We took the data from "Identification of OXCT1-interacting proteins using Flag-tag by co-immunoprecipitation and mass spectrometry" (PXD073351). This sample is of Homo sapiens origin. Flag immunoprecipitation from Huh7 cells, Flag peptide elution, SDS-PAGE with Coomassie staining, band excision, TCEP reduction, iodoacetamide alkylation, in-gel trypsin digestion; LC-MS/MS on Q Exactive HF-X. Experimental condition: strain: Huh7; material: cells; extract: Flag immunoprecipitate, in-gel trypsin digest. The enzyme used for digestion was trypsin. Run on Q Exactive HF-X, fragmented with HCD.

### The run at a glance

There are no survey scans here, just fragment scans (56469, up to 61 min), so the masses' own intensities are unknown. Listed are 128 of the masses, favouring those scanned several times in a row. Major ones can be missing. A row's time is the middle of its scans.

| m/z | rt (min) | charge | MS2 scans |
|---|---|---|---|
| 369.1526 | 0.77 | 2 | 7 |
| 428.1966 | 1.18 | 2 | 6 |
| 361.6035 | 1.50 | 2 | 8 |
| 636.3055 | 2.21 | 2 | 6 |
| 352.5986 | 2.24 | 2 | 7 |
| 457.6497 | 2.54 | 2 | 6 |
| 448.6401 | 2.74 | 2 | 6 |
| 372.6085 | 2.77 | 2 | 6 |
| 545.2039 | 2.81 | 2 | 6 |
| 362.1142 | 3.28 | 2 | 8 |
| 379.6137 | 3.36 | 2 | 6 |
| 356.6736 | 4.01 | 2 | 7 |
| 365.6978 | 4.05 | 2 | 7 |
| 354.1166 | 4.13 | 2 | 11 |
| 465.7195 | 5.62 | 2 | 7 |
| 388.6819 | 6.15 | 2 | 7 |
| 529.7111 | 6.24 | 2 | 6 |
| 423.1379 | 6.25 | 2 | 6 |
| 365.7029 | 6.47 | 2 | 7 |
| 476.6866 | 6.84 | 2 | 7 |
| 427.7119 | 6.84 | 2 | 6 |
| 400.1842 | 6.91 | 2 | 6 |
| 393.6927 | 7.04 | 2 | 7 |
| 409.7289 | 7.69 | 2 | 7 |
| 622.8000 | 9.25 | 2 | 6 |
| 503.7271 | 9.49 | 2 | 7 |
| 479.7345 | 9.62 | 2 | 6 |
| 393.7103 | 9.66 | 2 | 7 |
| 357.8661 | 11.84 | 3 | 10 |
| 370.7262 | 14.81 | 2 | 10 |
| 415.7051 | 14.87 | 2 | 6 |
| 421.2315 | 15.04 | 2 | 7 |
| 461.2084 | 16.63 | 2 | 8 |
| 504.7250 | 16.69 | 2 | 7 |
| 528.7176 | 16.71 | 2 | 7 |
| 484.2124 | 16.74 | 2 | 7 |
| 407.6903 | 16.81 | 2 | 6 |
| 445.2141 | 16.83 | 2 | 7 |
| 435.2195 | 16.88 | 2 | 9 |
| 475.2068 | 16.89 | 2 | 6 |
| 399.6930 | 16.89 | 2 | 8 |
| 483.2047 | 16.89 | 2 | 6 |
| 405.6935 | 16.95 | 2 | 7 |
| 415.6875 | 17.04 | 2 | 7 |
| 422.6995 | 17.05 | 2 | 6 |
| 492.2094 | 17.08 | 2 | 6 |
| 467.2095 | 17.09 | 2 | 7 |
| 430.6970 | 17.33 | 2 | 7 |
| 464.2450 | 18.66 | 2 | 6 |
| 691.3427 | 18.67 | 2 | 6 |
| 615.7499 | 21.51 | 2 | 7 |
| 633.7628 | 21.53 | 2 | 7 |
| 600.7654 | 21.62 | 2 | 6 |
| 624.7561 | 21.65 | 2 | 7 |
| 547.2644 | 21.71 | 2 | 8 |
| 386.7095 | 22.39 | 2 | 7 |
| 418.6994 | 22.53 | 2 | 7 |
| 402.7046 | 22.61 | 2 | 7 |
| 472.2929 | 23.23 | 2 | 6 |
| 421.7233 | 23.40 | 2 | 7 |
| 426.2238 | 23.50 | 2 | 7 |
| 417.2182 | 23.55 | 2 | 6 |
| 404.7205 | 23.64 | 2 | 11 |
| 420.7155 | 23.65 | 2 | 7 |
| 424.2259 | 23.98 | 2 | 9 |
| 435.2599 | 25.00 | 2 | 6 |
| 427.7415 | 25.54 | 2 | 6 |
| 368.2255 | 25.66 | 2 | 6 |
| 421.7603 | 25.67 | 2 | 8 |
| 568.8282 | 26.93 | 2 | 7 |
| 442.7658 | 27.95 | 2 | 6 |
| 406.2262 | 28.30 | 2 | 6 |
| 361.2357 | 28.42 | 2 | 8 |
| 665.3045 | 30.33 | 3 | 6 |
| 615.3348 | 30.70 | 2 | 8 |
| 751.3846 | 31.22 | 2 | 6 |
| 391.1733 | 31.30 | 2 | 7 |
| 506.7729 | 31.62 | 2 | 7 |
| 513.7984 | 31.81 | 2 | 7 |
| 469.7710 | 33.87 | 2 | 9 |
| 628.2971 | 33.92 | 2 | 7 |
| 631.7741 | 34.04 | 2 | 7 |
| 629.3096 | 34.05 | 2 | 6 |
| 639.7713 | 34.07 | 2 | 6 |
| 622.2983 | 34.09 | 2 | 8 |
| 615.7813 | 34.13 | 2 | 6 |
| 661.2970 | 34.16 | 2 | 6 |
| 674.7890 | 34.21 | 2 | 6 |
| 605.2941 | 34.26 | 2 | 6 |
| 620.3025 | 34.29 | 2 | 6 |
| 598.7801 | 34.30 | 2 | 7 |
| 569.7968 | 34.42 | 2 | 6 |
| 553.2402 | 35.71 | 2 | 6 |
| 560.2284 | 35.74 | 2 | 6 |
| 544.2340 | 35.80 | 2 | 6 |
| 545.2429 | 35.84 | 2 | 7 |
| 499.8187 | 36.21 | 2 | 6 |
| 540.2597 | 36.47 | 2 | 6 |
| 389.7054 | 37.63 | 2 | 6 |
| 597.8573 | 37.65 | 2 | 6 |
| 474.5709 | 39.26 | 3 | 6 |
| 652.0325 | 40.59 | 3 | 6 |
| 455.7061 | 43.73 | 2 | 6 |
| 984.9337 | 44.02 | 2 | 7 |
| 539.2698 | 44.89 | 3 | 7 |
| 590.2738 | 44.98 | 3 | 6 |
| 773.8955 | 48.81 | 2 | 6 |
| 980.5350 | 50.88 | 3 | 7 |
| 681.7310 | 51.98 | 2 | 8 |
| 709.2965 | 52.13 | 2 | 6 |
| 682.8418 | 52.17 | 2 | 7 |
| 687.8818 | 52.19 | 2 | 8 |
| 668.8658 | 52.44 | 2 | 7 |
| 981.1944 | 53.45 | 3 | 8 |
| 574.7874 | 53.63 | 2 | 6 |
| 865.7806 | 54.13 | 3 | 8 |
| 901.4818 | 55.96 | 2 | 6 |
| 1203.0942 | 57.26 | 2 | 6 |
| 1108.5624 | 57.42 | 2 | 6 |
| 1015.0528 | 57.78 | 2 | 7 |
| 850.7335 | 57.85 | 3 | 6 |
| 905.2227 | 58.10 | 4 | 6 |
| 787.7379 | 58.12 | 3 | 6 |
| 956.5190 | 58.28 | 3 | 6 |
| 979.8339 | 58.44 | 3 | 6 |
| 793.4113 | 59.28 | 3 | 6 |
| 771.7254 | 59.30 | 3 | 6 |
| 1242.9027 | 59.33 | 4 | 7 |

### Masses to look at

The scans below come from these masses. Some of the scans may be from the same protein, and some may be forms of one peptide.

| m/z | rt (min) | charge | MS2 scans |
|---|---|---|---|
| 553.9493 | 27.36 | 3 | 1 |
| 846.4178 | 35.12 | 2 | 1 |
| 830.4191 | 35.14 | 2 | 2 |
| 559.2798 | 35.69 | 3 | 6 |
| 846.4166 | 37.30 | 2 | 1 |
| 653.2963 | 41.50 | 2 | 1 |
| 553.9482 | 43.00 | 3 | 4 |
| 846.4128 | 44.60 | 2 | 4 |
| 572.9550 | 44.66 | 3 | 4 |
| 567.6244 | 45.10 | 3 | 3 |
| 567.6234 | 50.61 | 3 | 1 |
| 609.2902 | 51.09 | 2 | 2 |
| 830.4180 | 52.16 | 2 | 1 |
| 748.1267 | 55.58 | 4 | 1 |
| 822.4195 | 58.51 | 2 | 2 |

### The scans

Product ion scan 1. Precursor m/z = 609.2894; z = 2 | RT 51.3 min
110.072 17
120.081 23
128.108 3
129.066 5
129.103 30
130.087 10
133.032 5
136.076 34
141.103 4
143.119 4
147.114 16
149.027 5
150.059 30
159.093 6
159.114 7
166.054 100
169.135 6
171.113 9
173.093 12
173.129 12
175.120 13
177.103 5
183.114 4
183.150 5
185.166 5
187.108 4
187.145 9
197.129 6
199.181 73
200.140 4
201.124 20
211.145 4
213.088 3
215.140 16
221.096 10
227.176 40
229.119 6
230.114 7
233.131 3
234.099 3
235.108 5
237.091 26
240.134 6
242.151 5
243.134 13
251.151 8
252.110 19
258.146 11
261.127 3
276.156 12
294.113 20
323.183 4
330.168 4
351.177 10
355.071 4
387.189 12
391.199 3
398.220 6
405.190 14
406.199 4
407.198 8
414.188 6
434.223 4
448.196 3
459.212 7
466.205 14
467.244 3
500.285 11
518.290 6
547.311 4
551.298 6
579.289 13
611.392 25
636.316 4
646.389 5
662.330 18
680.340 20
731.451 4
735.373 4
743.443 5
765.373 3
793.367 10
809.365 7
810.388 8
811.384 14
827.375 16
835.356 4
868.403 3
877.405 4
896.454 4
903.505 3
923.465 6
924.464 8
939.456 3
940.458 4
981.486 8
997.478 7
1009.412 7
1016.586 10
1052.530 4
Assignment: GGHVDLTMLGAM(ox)
P(correct): 0.99
Runners-up: n/a
Peak labels: 110.072 = imm(H), 166.054 = y1, 173.093 = y2-CH4SO, 230.114 = y3-CH4SO, 234.099 = b3-H2O, 237.091 = y2, 242.151 = internal LGA, 252.110 = b3, 294.113 = y3, 323.183 = a4, 330.168 = internal DLT, 351.177 = b4, 406.199 = b8++, 407.198 = y4, 448.196 = b5-H2O, 466.205 = b5, 551.298 = a6, 579.289 = b6, 662.330 = b7-H2O, 680.340 = b7, 793.367 = b8-H2O, 811.384 = b8, 924.464 = b9, 981.486 = b10, 1052.530 = b11

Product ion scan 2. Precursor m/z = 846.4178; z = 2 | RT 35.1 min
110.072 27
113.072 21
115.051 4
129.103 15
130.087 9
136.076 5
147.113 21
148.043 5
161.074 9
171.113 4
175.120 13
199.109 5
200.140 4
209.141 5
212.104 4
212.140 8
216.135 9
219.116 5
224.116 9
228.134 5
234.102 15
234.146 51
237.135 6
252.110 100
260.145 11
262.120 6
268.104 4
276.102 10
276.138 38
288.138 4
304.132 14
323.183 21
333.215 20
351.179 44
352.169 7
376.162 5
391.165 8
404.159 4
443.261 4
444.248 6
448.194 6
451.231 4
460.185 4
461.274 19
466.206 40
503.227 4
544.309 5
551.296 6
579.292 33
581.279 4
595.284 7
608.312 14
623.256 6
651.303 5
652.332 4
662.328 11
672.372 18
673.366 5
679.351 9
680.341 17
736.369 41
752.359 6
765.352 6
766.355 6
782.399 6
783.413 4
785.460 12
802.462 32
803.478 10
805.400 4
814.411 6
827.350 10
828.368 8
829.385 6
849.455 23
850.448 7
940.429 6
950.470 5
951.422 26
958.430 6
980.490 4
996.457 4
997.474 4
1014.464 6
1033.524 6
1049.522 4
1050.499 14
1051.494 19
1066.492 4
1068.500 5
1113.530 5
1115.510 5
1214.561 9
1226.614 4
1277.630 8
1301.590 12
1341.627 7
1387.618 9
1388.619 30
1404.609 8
Against scan 1, the neutral mass is about 474.26 Da heavier. Shared peaks include scan 1's b3, b4, b5, b6 and b7.
Assignment: GGHVDLTM(diox)LGAM(ox)QVSK
P(correct): 0.90
Runners-up: n/a
Peak labels: 110.072 = imm(H), 115.051 = b2, 129.103 = y1-H2O, 130.087 = y1-NH3, 147.113 = y1, 171.113 = internal LG, 200.140 = internal QV-CO, 209.141 = internal HV-CO, 216.135 = y2-H2O, 224.116 = a3, 228.134 = internal QV, 234.102 = b3-H2O, 234.146 = y2, 237.135 = internal HV, 252.110 = b3, 276.102 = internal M(ox)Q, 323.183 = a4, 333.215 = y3, 351.179 = b4, 404.159 = internal GAM(ox)Q, 443.261 = y4-H2O, 444.248 = y4-NH3, 448.194 = b5-H2O, 461.274 = y4, 466.206 = b5, 544.309 = y5-CH4SO, 551.296 = a6, 579.292 = b6, 608.312 = y5, 662.328 = b7-H2O, 672.372 = y7-CH4SO, 679.351 = y6, 680.341 = b7, 736.369 = y7, 785.460 = y8-CH4SO, 814.411 = prec-CH4SO++, 849.455 = y8, 1113.530 = y10, 1226.614 = y11

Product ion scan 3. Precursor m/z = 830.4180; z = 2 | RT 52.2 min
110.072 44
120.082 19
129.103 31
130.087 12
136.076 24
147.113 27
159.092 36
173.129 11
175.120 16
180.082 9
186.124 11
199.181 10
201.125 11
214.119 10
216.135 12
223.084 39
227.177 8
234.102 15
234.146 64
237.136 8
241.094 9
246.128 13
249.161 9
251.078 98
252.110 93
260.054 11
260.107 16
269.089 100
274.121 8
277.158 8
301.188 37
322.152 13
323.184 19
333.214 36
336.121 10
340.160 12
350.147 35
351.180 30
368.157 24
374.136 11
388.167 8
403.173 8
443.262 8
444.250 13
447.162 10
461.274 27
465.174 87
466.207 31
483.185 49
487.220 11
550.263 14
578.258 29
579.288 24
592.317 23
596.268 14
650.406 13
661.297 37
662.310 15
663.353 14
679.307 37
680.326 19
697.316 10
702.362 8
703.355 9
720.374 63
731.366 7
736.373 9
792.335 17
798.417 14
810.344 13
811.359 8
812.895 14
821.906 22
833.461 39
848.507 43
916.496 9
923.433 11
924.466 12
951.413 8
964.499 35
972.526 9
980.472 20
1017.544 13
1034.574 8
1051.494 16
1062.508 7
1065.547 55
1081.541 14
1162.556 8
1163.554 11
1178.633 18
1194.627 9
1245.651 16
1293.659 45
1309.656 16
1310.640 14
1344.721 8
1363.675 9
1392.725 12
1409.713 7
Compared with scan 2, this peptide measures about 32.00 Da lighter. Recurring here: scan 2's b3, b4, b5, b6, y1, y2, y3 and y4. Shifted by that mass: that scan's y10 to 1081.541, y11 to 1194.627.
Assignment: GGHVDLTM(ox)LGAMQVSK
P(correct): 0.99
Runners-up: n/a
Peak labels: 110.072 = imm(H), 129.103 = y1-H2O, 130.087 = y1-NH3, 147.113 = y1, 216.135 = y2-H2O, 234.102 = b3-H2O, 234.146 = y2, 252.110 = b3, 260.107 = internal GAM, 323.184 = a4, 333.214 = y3, 351.180 = b4, 388.167 = internal GAMQ, 443.262 = y4-H2O, 444.250 = y4-NH3, 461.274 = y4, 466.207 = b5, 579.288 = b6, 592.317 = y5, 663.353 = y6, 702.362 = y7-H2O, 703.355 = y7-NH3, 720.374 = y7, 798.417 = prec-CH4SO++, 821.906 = prec-NH3++, 833.461 = y8, 916.496 = y9-CH4SO, 1017.544 = y10-CH4SO, 1081.541 = y10, 1194.627 = y11, 1245.651 = y12-CH4SO, 1309.656 = y12, 1344.721 = y13-CH4SO

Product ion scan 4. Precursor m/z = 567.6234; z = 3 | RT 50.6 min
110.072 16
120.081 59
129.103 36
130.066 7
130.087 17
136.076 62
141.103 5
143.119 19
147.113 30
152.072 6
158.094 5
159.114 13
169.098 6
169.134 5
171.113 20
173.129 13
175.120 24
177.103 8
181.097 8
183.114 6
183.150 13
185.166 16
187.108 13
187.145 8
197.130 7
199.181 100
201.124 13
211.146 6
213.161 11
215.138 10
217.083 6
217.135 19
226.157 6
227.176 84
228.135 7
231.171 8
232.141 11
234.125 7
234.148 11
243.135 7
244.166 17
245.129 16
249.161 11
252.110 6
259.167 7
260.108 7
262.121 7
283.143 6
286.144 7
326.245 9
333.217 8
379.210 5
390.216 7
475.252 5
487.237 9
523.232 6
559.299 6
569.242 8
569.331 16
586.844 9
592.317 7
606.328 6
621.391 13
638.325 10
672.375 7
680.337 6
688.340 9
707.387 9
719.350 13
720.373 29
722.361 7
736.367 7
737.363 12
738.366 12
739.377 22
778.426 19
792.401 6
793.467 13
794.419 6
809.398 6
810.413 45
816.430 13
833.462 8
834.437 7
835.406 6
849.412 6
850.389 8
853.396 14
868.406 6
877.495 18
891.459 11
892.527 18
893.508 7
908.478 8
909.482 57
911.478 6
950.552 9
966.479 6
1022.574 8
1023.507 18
Assignment: GGHVD(cam)LTMLGAMQVSK
P(correct): 0.15
Runners-up: GGH(cam)VDLTMLGAMQVSK, 0.10; (cam)-GGHVDLTMLGAMQVSK, 0.10
Peak labels for the leading candidate: 110.072 = imm(H), 129.103 = y1-H2O, 130.087 = y1-NH3, 147.113 = y1, 234.148 = y2, 252.110 = b3, 262.121 = b5++, 333.217 = y3, 523.232 = b5, 592.317 = y5, 719.350 = b7-H2O, 720.373 = y7, 737.363 = b7, 816.430 = y8-NH3, 833.462 = y8, 850.389 = b8-H2O, 868.406 = b8

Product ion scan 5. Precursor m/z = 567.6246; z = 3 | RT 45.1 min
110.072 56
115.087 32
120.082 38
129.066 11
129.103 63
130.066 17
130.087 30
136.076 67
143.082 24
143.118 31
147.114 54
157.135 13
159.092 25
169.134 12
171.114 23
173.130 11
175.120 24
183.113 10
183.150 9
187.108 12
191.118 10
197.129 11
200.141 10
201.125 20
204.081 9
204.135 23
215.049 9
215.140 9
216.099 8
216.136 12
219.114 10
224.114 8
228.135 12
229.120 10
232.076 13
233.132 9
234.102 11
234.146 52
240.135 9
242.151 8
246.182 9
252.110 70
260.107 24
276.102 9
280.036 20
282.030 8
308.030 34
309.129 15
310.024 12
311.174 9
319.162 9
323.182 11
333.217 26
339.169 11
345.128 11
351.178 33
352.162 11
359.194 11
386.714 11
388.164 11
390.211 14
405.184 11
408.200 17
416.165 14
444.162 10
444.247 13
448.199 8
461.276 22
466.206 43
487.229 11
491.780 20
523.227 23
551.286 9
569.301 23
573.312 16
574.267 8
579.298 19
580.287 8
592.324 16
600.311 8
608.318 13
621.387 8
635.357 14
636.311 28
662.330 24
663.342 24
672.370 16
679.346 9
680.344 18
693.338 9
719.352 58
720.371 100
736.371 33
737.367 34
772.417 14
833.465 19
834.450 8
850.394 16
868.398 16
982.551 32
Assignment: GGHVDLTM(cam)LGAMQVSK
P(correct): 0.30
Runners-up: (cam)-GGHVDLTMLGAMQVSK, 0.15; GGHVD(cam)LTMLGAMQVSK, 0.15; GGH(cam)VDLTMLGAMQVSK, 0.10
Peak labels for the leading candidate: 110.072 = imm(H), 129.103 = y1-H2O, 130.087 = y1-NH3, 147.114 = y1, 216.136 = y2-H2O, 224.114 = a3, 234.102 = b3-H2O, 234.146 = y2, 242.151 = internal LGA, 252.110 = b3, 260.107 = internal GAM, 323.182 = a4, 333.217 = y3, 351.178 = b4, 352.162 = internal HVD, 388.164 = internal GAMQ, 444.247 = y4-NH3, 448.199 = b5-H2O, 461.276 = y4, 466.206 = b5, 579.298 = b6, 662.330 = b7-H2O, 663.342 = y6, 680.344 = b7, 720.371 = y7, 833.465 = y8, 850.394 = b8-H2O, 868.398 = b8

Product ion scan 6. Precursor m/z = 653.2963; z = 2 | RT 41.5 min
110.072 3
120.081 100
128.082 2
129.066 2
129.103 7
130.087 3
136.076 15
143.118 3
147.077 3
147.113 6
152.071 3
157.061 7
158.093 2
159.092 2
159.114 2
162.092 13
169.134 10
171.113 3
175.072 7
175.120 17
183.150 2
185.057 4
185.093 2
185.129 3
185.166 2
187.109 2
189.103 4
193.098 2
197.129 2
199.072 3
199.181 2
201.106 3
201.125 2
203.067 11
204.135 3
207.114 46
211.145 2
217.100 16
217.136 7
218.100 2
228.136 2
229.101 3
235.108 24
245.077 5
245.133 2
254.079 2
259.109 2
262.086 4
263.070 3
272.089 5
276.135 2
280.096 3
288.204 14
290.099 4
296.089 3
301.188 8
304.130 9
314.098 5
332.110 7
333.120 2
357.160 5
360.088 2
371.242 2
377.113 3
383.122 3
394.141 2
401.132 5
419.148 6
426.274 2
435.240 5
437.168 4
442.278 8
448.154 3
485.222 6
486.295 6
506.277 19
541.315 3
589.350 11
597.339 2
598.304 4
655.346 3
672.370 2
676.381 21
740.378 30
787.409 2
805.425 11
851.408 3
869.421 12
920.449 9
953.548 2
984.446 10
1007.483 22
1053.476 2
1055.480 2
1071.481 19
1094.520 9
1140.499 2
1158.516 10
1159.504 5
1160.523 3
Assignment: FSSDESFAM(ox)IR
P(correct): 0.99
Runners-up: n/a
Peak labels: 120.081 = imm(F), 147.077 = internal SS-CO, 157.061 = internal SS-H2O, 158.093 = y1-NH3, 175.072 = internal SS, 175.120 = y1, 185.057 = internal SD-H2O, 203.067 = internal SD, 207.114 = a2, 217.100 = b2-H2O, 235.108 = b2, 245.077 = internal DE, 272.089 = internal SSD-H2O, 288.204 = y2, 290.099 = internal SSD, 304.130 = b3-H2O, 314.098 = internal SDE-H2O, 332.110 = internal SDE, 371.242 = y3-CH4SO, 435.240 = y3, 437.168 = b4, 442.278 = y4-CH4SO, 506.277 = y4, 589.350 = y5-CH4SO, 676.381 = y6-CH4SO, 740.378 = y6, 805.425 = y7-CH4SO, 851.408 = y7-H2O, 869.421 = y7, 920.449 = y8-CH4SO, 984.446 = y8, 1007.483 = y9-CH4SO, 1053.476 = y9-H2O, 1071.481 = y9, 1094.520 = y10-CH4SO, 1140.499 = y10-H2O, 1158.516 = y10

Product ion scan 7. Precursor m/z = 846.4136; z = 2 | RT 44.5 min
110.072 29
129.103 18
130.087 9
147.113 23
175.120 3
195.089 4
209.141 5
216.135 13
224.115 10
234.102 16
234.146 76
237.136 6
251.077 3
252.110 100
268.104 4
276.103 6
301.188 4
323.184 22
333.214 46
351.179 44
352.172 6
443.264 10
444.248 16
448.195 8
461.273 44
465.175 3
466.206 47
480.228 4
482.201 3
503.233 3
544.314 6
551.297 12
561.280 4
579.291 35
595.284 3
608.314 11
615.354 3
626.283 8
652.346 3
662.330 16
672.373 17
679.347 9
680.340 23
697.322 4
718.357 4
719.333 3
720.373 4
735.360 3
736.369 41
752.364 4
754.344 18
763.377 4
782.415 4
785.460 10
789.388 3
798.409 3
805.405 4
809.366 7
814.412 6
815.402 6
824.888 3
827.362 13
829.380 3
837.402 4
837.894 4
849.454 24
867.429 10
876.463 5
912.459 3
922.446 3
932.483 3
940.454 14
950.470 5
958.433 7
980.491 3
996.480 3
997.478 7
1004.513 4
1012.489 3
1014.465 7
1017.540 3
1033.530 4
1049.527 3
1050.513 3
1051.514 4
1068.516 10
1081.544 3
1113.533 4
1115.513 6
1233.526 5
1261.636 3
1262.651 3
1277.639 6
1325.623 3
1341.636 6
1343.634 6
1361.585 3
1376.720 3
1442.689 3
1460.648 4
The same precursor as scan 2, but 9 min later. A modification may sit on another residue here, which would move the fragments between the two sites. Shared peaks include scan 2's b5, b6, b7, y1, y2, y3, y4 and y10.
Assignment: GGHVDLTM(ox)LGAM(diox)QVSK
P(correct): 0.90
Runners-up: n/a
Peak labels: 110.072 = imm(H), 129.103 = y1-H2O, 130.087 = y1-NH3, 147.113 = y1, 195.089 = internal GH, 209.141 = internal HV-CO, 216.135 = y2-H2O, 224.115 = a3, 234.102 = b3-H2O, 234.146 = y2, 237.136 = internal HV, 252.110 = b3, 323.184 = a4, 333.214 = y3, 351.179 = b4, 443.264 = y4-H2O, 444.248 = y4-NH3, 448.195 = b5-H2O, 461.273 = y4, 466.206 = b5, 551.297 = a6, 561.280 = b6-H2O, 579.291 = b6, 652.346 = a7, 662.330 = b7-H2O, 680.340 = b7, 752.364 = y7, 763.377 = b8-CH4SO, 789.388 = y14++, 809.366 = b8-H2O, 814.412 = prec-CH4SO++, 837.402 = prec-H2O++, 837.894 = prec-NH3++, 876.463 = b9-CH4SO, 912.459 = a9, 922.446 = b9-H2O, 940.454 = b9, 997.478 = b10, 1004.513 = b11-CH4SO, 1012.489 = y9, 1049.527 = y10-CH4SO, 1050.513 = b11-H2O, 1068.516 = b11, 1113.533 = y10, 1277.639 = y12-CH4SO, 1341.636 = y12, 1376.720 = y13-CH4SO

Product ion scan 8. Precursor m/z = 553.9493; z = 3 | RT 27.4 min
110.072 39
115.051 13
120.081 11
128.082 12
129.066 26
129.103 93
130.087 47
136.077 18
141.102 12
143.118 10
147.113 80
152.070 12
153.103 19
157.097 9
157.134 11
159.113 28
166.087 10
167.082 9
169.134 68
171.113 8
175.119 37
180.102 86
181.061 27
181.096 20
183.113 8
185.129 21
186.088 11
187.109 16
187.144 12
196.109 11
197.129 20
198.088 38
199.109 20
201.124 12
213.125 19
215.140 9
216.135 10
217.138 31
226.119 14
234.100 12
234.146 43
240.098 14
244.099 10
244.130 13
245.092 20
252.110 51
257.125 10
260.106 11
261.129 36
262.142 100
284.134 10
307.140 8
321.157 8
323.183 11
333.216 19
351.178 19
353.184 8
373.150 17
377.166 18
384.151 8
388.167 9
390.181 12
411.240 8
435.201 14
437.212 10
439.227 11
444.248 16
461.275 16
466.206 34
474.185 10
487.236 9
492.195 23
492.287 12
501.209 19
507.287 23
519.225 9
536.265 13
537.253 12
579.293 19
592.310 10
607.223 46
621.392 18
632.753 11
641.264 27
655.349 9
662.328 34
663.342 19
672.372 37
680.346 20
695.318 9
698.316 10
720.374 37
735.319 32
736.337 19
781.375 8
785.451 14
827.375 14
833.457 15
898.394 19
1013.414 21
The same neutral mass as scan 3, in a different charge state, but 25 min earlier. Shared peaks include that scan's y1, y2, y3, y4, y5, y6, y7 and y8.
Assignment: GGHVDLTM(ox)LGAMQVSK
P(correct): 0.99
Runners-up: n/a
Peak labels: 110.072 = imm(H), 115.051 = b2, 129.103 = y1-H2O, 130.087 = y1-NH3, 147.113 = y1, 216.135 = y2-H2O, 234.100 = b3-H2O, 234.146 = y2, 252.110 = b3, 260.106 = internal GAM, 323.183 = a4, 333.216 = y3, 351.178 = b4, 388.167 = internal GAMQ, 444.248 = y4-NH3, 461.275 = y4, 466.206 = b5, 579.293 = b6, 592.310 = y5, 662.328 = b7-H2O, 663.342 = y6, 680.346 = b7, 720.374 = y7, 827.375 = b8, 833.457 = y8

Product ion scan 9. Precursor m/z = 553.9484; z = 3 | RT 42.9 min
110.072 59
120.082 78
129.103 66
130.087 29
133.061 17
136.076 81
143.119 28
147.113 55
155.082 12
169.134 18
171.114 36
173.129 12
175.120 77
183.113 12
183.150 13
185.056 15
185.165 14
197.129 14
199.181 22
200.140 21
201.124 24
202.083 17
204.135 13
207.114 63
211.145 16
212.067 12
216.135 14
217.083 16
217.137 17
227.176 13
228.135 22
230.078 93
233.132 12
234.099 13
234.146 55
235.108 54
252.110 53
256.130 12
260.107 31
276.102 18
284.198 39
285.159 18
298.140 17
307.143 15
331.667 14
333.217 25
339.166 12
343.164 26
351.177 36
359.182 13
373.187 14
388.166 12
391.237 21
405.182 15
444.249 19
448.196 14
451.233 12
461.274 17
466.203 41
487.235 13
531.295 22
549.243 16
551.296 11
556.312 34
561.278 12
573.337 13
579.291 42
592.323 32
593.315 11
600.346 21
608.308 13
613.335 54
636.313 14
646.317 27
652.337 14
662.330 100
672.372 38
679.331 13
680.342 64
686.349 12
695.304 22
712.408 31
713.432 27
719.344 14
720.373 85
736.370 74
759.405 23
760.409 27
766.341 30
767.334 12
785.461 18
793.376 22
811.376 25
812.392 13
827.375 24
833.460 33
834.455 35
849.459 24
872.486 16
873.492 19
Same neutral mass as scan 3, at another charge, but 9 min earlier. A modification may sit on another residue here, which would move the fragments between the two sites. Recurring here: that scan's b3, b4, b5, b6, y1, y2, y3 and y4.
Assignment: GGHVDLTMLGAM(ox)QVSK
P(correct): 0.90
Runners-up: GGHVDLTM(ox)LGAMQVSK, 0.10
Peak labels for the leading candidate: 110.072 = imm(H), 129.103 = y1-H2O, 130.087 = y1-NH3, 147.113 = y1, 216.135 = y2-H2O, 234.099 = b3-H2O, 234.146 = y2, 252.110 = b3, 276.102 = internal GAM(ox), 331.667 = b7-H2O++, 333.217 = y3, 351.177 = b4, 444.249 = y4-NH3, 448.196 = b5-H2O, 461.274 = y4, 466.203 = b5, 551.296 = a6, 561.278 = b6-H2O, 579.291 = b6, 608.308 = y5, 646.317 = y12-H2O++, 662.330 = b7-H2O, 672.372 = y7-CH4SO, 679.331 = y6, 680.342 = b7, 719.344 = y7-NH3, 736.370 = y7, 793.376 = b8-H2O, 811.376 = b8, 849.459 = y8

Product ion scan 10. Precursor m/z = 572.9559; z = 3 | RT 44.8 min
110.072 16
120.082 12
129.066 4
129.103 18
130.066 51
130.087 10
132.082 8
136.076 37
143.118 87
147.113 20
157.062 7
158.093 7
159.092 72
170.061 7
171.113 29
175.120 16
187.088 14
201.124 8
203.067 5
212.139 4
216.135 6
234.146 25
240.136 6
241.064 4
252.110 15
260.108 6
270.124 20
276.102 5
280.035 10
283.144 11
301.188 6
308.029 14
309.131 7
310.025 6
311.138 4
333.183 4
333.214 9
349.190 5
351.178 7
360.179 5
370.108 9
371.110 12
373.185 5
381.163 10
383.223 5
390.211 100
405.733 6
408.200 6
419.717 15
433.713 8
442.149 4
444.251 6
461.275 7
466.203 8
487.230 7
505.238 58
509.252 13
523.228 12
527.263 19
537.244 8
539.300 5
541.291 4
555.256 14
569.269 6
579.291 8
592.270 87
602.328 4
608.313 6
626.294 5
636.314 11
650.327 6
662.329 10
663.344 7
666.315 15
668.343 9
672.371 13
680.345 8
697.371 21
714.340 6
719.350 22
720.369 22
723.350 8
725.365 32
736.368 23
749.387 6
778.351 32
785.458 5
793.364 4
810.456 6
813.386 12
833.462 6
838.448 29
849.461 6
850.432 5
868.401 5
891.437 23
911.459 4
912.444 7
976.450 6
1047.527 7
Assignment: GGHVDLTM(cam)LGAM(ox)QVSK
P(correct): 0.20
Runners-up: (cam)-GGHVDLTMLGAM(ox)QVSK, 0.05; GGH(cam)VDLTMLGAM(ox)QVSK, 0.05
Peak labels for the leading candidate: 110.072 = imm(H), 129.103 = y1-H2O, 130.087 = y1-NH3, 147.113 = y1, 216.135 = y2-H2O, 234.146 = y2, 252.110 = b3, 333.214 = y3, 351.178 = b4, 360.179 = y7-NH3++, 444.251 = y4-NH3, 461.275 = y4, 466.203 = b5, 579.291 = b6, 608.313 = y5, 662.329 = b7-H2O, 672.371 = y7-CH4SO, 680.345 = b7, 736.368 = y7, 785.458 = y8-CH4SO, 849.461 = y8, 868.401 = b8

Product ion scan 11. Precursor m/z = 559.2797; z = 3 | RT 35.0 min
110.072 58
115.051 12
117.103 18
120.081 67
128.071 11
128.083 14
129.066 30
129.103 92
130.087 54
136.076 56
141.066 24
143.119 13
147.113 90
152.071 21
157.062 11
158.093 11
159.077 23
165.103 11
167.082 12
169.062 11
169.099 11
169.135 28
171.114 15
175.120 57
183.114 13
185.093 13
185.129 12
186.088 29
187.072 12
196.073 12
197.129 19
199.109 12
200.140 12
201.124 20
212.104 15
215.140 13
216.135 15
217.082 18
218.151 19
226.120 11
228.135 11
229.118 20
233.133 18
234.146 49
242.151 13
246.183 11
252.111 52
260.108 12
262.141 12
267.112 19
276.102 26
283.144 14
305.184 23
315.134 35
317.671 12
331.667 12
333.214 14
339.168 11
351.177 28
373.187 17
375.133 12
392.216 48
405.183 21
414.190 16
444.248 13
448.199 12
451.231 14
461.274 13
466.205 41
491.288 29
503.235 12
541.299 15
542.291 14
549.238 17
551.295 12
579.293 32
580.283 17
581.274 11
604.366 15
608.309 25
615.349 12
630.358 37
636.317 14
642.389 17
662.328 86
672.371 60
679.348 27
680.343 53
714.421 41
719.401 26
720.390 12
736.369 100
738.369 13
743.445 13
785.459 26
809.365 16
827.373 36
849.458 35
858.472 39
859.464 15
Relative to scan 8, this peptide measures about 15.99 Da heavier. The peaks in common include that scan's b5, b6, b7, b8, y1, y2, y3 and y4. Moved by the same mass: that scan's y5 to 608.309, y6 to 679.348, y7 to 736.369, y8 to 849.458.
Assignment: GGHVDLTM(ox)LGAM(ox)QVSK
P(correct): 0.99
Runners-up: n/a
Peak labels: 110.072 = imm(H), 115.051 = b2, 129.103 = y1-H2O, 130.087 = y1-NH3, 147.113 = y1, 216.135 = y2-H2O, 234.146 = y2, 242.151 = internal LGA, 252.111 = b3, 276.102 = internal GAM(ox), 331.667 = b7-H2O++, 333.214 = y3, 351.177 = b4, 405.183 = b8-H2O++, 414.190 = b8++, 444.248 = y4-NH3, 448.199 = b5-H2O, 461.274 = y4, 466.205 = b5, 551.295 = a6, 579.293 = b6, 608.309 = y5, 615.349 = y6-CH4SO, 662.328 = b7-H2O, 672.371 = y7-CH4SO, 679.348 = y6, 680.343 = b7, 736.369 = y7, 785.459 = y8-CH4SO, 809.365 = b8-H2O, 827.373 = b8, 849.458 = y8

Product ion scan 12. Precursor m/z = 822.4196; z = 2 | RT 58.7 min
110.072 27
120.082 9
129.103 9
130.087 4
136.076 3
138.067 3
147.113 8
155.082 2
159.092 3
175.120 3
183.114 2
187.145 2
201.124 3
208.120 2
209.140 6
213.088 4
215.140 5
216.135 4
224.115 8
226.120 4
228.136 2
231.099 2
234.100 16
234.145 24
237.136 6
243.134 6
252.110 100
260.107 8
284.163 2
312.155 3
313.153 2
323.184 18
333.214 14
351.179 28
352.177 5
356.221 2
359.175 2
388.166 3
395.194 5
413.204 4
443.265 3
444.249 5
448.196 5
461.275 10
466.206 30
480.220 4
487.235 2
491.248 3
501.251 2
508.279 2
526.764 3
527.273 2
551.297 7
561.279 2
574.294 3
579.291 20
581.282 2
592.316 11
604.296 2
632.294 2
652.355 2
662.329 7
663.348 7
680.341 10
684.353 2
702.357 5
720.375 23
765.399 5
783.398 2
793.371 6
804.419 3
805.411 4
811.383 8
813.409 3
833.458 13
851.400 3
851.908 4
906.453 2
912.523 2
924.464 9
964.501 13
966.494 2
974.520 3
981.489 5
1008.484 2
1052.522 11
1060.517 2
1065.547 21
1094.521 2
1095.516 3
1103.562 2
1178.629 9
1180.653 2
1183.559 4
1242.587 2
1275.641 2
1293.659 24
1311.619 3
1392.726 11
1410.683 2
Relative to scan 3, this peptide measures about 16.00 Da lighter. Shared peaks include that scan's y1, y2, y3, y4, y5, y6, y7 and y8. Moved by the same mass: that scan's y10 to 1065.547, y11 to 1178.629, y12 to 1293.659.
Assignment: GGHVDLTMLGAMQVSK
P(correct): 0.99
Runners-up: n/a
Peak labels: 110.072 = imm(H), 129.103 = y1-H2O, 130.087 = y1-NH3, 147.113 = y1, 187.145 = internal LT-CO, 209.140 = internal HV-CO, 215.140 = internal LT, 216.135 = y2-H2O, 224.115 = a3, 228.136 = internal QV, 234.100 = b3-H2O, 234.145 = y2, 237.136 = internal HV, 252.110 = b3, 260.107 = internal MQ, 323.184 = a4, 333.214 = y3, 351.179 = b4, 359.175 = internal MQV, 388.166 = internal GAMQ, 443.265 = y4-H2O, 444.249 = y4-NH3, 448.196 = b5-H2O, 461.275 = y4, 466.206 = b5, 491.248 = b10++, 526.764 = b11++, 551.297 = a6, 561.279 = b6-H2O, 579.291 = b6, 592.316 = y5, 662.329 = b7-H2O, 663.348 = y6, 680.341 = b7, 702.357 = y7-H2O, 720.375 = y7, 765.399 = y14++, 793.371 = b8-H2O, 811.383 = b8, 813.409 = prec-H2O++, 833.458 = y8, 906.453 = b9-H2O, 924.464 = b9, 964.501 = y9, 981.489 = b10, 1052.522 = b11, 1065.547 = y10, 1178.629 = y11, 1183.559 = b12, 1275.641 = y12-H2O, 1293.659 = y12, 1311.619 = b13, 1392.726 = y13, 1410.683 = b14

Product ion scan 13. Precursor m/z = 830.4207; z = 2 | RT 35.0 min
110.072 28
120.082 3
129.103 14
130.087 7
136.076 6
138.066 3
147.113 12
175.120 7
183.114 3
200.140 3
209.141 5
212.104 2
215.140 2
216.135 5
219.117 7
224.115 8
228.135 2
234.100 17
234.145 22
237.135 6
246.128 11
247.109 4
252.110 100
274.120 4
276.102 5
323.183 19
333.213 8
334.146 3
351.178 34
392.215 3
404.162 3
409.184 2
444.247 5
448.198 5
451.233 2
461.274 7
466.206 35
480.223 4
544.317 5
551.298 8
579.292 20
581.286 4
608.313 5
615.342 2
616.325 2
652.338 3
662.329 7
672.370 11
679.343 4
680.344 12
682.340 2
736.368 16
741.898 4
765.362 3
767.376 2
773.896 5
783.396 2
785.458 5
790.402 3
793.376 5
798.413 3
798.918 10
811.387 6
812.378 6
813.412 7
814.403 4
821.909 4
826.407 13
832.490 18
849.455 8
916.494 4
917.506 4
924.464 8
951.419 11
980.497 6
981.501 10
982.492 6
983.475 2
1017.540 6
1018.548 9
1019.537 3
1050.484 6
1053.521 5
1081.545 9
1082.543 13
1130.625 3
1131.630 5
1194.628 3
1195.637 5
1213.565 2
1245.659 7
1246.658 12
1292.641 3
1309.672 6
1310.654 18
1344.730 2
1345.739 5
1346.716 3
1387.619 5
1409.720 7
The same neutral mass as scan 8, at another charge, but 8 min later. A modification may sit on another residue here, which would move the fragments between the two sites. The peaks in common include that scan's b4, b5, b6, b7, y1, y2, y3 and y4.
Assignment: GGHVDLTMLGAM(ox)QVSK
P(correct): 0.99
Runners-up: n/a
Peak labels: 110.072 = imm(H), 129.103 = y1-H2O, 130.087 = y1-NH3, 147.113 = y1, 200.140 = internal QV-CO, 209.141 = internal HV-CO, 215.140 = internal LT, 216.135 = y2-H2O, 224.115 = a3, 228.135 = internal QV, 234.100 = b3-H2O, 234.145 = y2, 237.135 = internal HV, 252.110 = b3, 276.102 = internal M(ox)Q, 323.183 = a4, 333.213 = y3, 351.178 = b4, 404.162 = internal GAM(ox)Q, 409.184 = internal GHVD, 444.247 = y4-NH3, 448.198 = b5-H2O, 461.274 = y4, 466.206 = b5, 551.298 = a6, 579.292 = b6, 608.313 = y5, 662.329 = b7-H2O, 672.370 = y7-CH4SO, 679.343 = y6, 680.344 = b7, 736.368 = y7, 785.458 = y8-CH4SO, 793.376 = b8-H2O, 798.413 = prec-CH4SO++, 811.387 = b8, 821.909 = prec-NH3++, 849.455 = y8, 916.494 = y9-CH4SO, 924.464 = b9, 980.497 = y9, 1017.540 = y10-CH4SO, 1081.545 = y10, 1130.625 = y11-CH4SO, 1194.628 = y11, 1245.659 = y12-CH4SO, 1292.641 = y12-NH3, 1344.730 = y13-CH4SO

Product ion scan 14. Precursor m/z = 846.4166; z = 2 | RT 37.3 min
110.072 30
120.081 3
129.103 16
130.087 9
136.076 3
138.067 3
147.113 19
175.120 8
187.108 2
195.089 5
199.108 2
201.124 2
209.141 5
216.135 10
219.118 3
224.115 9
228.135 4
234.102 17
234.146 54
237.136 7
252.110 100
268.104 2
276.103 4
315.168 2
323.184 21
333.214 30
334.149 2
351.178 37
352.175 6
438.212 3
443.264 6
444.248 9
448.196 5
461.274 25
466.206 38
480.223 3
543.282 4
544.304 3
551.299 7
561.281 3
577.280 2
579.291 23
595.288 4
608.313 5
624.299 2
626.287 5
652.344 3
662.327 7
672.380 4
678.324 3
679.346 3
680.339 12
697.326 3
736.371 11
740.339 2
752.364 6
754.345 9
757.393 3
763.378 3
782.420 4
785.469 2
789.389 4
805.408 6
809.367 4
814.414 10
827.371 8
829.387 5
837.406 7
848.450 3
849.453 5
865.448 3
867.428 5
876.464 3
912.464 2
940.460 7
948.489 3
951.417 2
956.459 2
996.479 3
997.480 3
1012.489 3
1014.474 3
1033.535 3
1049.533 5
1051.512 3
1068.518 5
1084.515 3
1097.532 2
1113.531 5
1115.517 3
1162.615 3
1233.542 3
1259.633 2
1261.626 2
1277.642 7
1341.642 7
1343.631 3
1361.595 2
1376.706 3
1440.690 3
The same precursor as scan 2, but 2 min later. A modification may sit on another residue here, which would move the fragments between the two sites. Recurring here: scan 2's b5, b6, b7, y1, y2, y3, y4 and y10.
Assignment: GGHVDLTM(ox)LGAM(diox)QVSK
P(correct): 0.90
Runners-up: n/a
Peak labels: 110.072 = imm(H), 129.103 = y1-H2O, 130.087 = y1-NH3, 147.113 = y1, 187.108 = internal VS, 195.089 = internal GH, 209.141 = internal HV-CO, 216.135 = y2-H2O, 224.115 = a3, 228.135 = internal QV, 234.102 = b3-H2O, 234.146 = y2, 237.136 = internal HV, 252.110 = b3, 315.168 = internal QVS, 323.184 = a4, 333.214 = y3, 351.178 = b4, 438.212 = a5, 443.264 = y4-H2O, 444.248 = y4-NH3, 448.196 = b5-H2O, 461.274 = y4, 466.206 = b5, 551.299 = a6, 561.281 = b6-H2O, 579.291 = b6, 624.299 = y5, 652.344 = a7, 662.327 = b7-H2O, 680.339 = b7, 752.364 = y7, 757.393 = y14-CH4SO++, 763.378 = b8-CH4SO, 789.389 = y14++, 809.367 = b8-H2O, 814.414 = prec-CH4SO++, 827.371 = b8, 837.406 = prec-H2O++, 865.448 = y8, 876.464 = b9-CH4SO, 912.464 = a9, 940.460 = b9, 948.489 = y9-CH4SO, 997.480 = b10, 1012.489 = y9, 1049.533 = y10-CH4SO, 1068.518 = b11, 1113.531 = y10, 1162.615 = y11-CH4SO, 1277.642 = y12-CH4SO, 1341.642 = y12, 1376.706 = y13-CH4SO

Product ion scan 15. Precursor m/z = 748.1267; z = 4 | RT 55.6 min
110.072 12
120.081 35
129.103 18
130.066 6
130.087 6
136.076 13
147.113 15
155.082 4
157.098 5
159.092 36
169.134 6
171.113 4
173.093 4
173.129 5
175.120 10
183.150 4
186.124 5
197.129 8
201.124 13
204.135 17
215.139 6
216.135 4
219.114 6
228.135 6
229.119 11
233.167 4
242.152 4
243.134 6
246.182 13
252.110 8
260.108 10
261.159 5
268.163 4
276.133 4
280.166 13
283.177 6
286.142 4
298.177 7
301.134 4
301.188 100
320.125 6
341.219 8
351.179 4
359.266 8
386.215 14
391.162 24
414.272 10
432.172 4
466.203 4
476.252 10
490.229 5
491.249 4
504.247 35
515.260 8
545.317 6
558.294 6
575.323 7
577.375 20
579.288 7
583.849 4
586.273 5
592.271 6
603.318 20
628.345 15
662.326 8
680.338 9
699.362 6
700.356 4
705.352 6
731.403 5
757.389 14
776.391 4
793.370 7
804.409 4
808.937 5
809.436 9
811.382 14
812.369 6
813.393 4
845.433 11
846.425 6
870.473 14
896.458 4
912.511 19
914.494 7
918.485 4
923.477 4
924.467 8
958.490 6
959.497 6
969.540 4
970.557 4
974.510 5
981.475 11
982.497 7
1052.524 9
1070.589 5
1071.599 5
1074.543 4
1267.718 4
Compared with scan 12, this peptide measures about 1345.65 Da heavier. Shared peaks include scan 12's b6, b7, b8, b9, b10, b10++, b11 and y1.
Assignment: GGHVDLTMLGAMQVSKYGDLANWMIPGK
P(correct): 0.99
Runners-up: n/a
Peak labels: 110.072 = imm(H), 129.103 = y1-H2O, 130.087 = y1-NH3, 136.076 = imm(Y), 147.113 = y1, 159.092 = imm(W), 186.124 = y2-H2O, 204.135 = y2, 242.152 = internal LGA, 252.110 = b3, 260.108 = internal GAM, 283.177 = y3-H2O, 286.142 = internal GDL, 301.188 = y3, 351.179 = b4, 414.272 = y4, 432.172 = internal NWM, 466.203 = b5, 491.249 = b10++, 545.317 = y5, 579.288 = b6, 662.326 = b7-H2O, 680.338 = b7, 731.403 = y6, 793.370 = b8-H2O, 804.409 = y22+++, 811.382 = b8, 845.433 = y7, 924.467 = b9, 981.475 = b10, 1052.524 = b11

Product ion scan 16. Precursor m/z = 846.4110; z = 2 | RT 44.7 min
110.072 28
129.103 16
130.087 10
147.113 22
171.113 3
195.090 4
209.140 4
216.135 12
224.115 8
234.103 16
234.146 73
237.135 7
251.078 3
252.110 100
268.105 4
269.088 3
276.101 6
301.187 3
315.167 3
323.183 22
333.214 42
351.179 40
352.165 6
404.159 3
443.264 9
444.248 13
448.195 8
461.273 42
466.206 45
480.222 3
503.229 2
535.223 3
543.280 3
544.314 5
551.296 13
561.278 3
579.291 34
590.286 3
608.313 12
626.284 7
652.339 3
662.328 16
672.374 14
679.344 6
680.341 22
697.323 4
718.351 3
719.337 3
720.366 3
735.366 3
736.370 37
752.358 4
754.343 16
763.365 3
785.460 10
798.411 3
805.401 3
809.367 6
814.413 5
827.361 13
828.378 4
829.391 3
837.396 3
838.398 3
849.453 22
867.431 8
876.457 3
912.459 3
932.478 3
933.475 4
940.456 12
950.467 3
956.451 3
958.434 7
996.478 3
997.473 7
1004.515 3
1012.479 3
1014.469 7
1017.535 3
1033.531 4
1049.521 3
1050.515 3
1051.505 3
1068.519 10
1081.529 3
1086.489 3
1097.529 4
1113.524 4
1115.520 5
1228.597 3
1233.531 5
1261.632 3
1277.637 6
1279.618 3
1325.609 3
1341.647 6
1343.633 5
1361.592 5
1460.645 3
The same precursor as scan 7 and at about the same time. A modification may sit on another residue here, which would move the fragments between the two sites. Recurring here: that scan's b7, y1, y2, y3, y4, y9, y10 and y12.
Assignment: GGHVDLTM(diox)LGAM(ox)QVSK
P(correct): 0.90
Runners-up: n/a
Peak labels: 110.072 = imm(H), 129.103 = y1-H2O, 130.087 = y1-NH3, 147.113 = y1, 171.113 = internal LG, 195.090 = internal GH, 209.140 = internal HV-CO, 216.135 = y2-H2O, 224.115 = a3, 234.103 = b3-H2O, 234.146 = y2, 237.135 = internal HV, 252.110 = b3, 276.101 = internal M(ox)Q, 315.167 = internal QVS, 323.183 = a4, 333.214 = y3, 351.179 = b4, 352.165 = internal HVD, 404.159 = internal GAM(ox)Q, 443.264 = y4-H2O, 444.248 = y4-NH3, 448.195 = b5-H2O, 461.273 = y4, 466.206 = b5, 544.314 = y5-CH4SO, 551.296 = a6, 561.278 = b6-H2O, 579.291 = b6, 608.313 = y5, 652.339 = a7, 662.328 = b7-H2O, 672.374 = y7-CH4SO, 679.344 = y6, 680.341 = b7, 718.351 = y7-H2O, 719.337 = y7-NH3, 736.370 = y7, 814.413 = prec-CH4SO++, 849.453 = y8, 956.451 = b9, 1012.479 = y9, 1113.524 = y10, 1277.637 = y12-CH4SO, 1341.647 = y12

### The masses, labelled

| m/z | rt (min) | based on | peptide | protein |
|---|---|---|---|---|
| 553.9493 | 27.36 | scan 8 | GGHVDLTM(ox)LGAMQVSK | OXCT1 |
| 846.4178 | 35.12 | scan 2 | GGHVDLTM(diox)LGAM(ox)QVSK | OXCT1 |
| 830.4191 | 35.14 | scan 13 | GGHVDLTMLGAM(ox)QVSK | OXCT1 |
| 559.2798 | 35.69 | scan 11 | GGHVDLTM(ox)LGAM(ox)QVSK | OXCT1 |
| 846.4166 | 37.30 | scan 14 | GGHVDLTM(ox)LGAM(diox)QVSK | OXCT1 |
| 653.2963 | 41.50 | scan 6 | FSSDESFAM(ox)IR | OXCT1 |
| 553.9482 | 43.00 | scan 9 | GGHVDLTMLGAM(ox)QVSK (site uncertain) | OXCT1 |
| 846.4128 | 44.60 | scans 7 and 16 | GGHVDLTM(diox)LGAM(ox)QVSK | OXCT1 |
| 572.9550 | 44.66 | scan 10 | GGHVDLTM(cam)LGAM(ox)QVSK (only a guess) | OXCT1, if the peptide is right |
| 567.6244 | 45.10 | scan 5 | GGHVDLTM(cam)LGAMQVSK (only a guess) | OXCT1, if the peptide is right |
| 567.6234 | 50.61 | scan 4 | GGHVD(cam)LTMLGAMQVSK (only a guess) | OXCT1, if the peptide is right |
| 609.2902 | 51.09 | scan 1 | GGHVDLTMLGAM(ox) | OXCT1 |
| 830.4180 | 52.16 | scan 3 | GGHVDLTM(ox)LGAMQVSK | OXCT1 |
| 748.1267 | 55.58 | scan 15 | GGHVDLTMLGAMQVSKYGDLANWMIPGK | OXCT1 |
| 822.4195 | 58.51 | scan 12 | GGHVDLTMLGAMQVSK | OXCT1 |

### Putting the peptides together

- Scans 1, 2, 3, 6, 7, 8, 9, 11, 12, 13, 14, 15 and 16: 4 peptides of Succinyl-CoA:3-ketoacid coenzyme A transferase 1, mitochondrial (OXCT1, P55809). These scans cover residues 380-418 of its 520 residues. Scans 4, 5 and 10 may belong here too.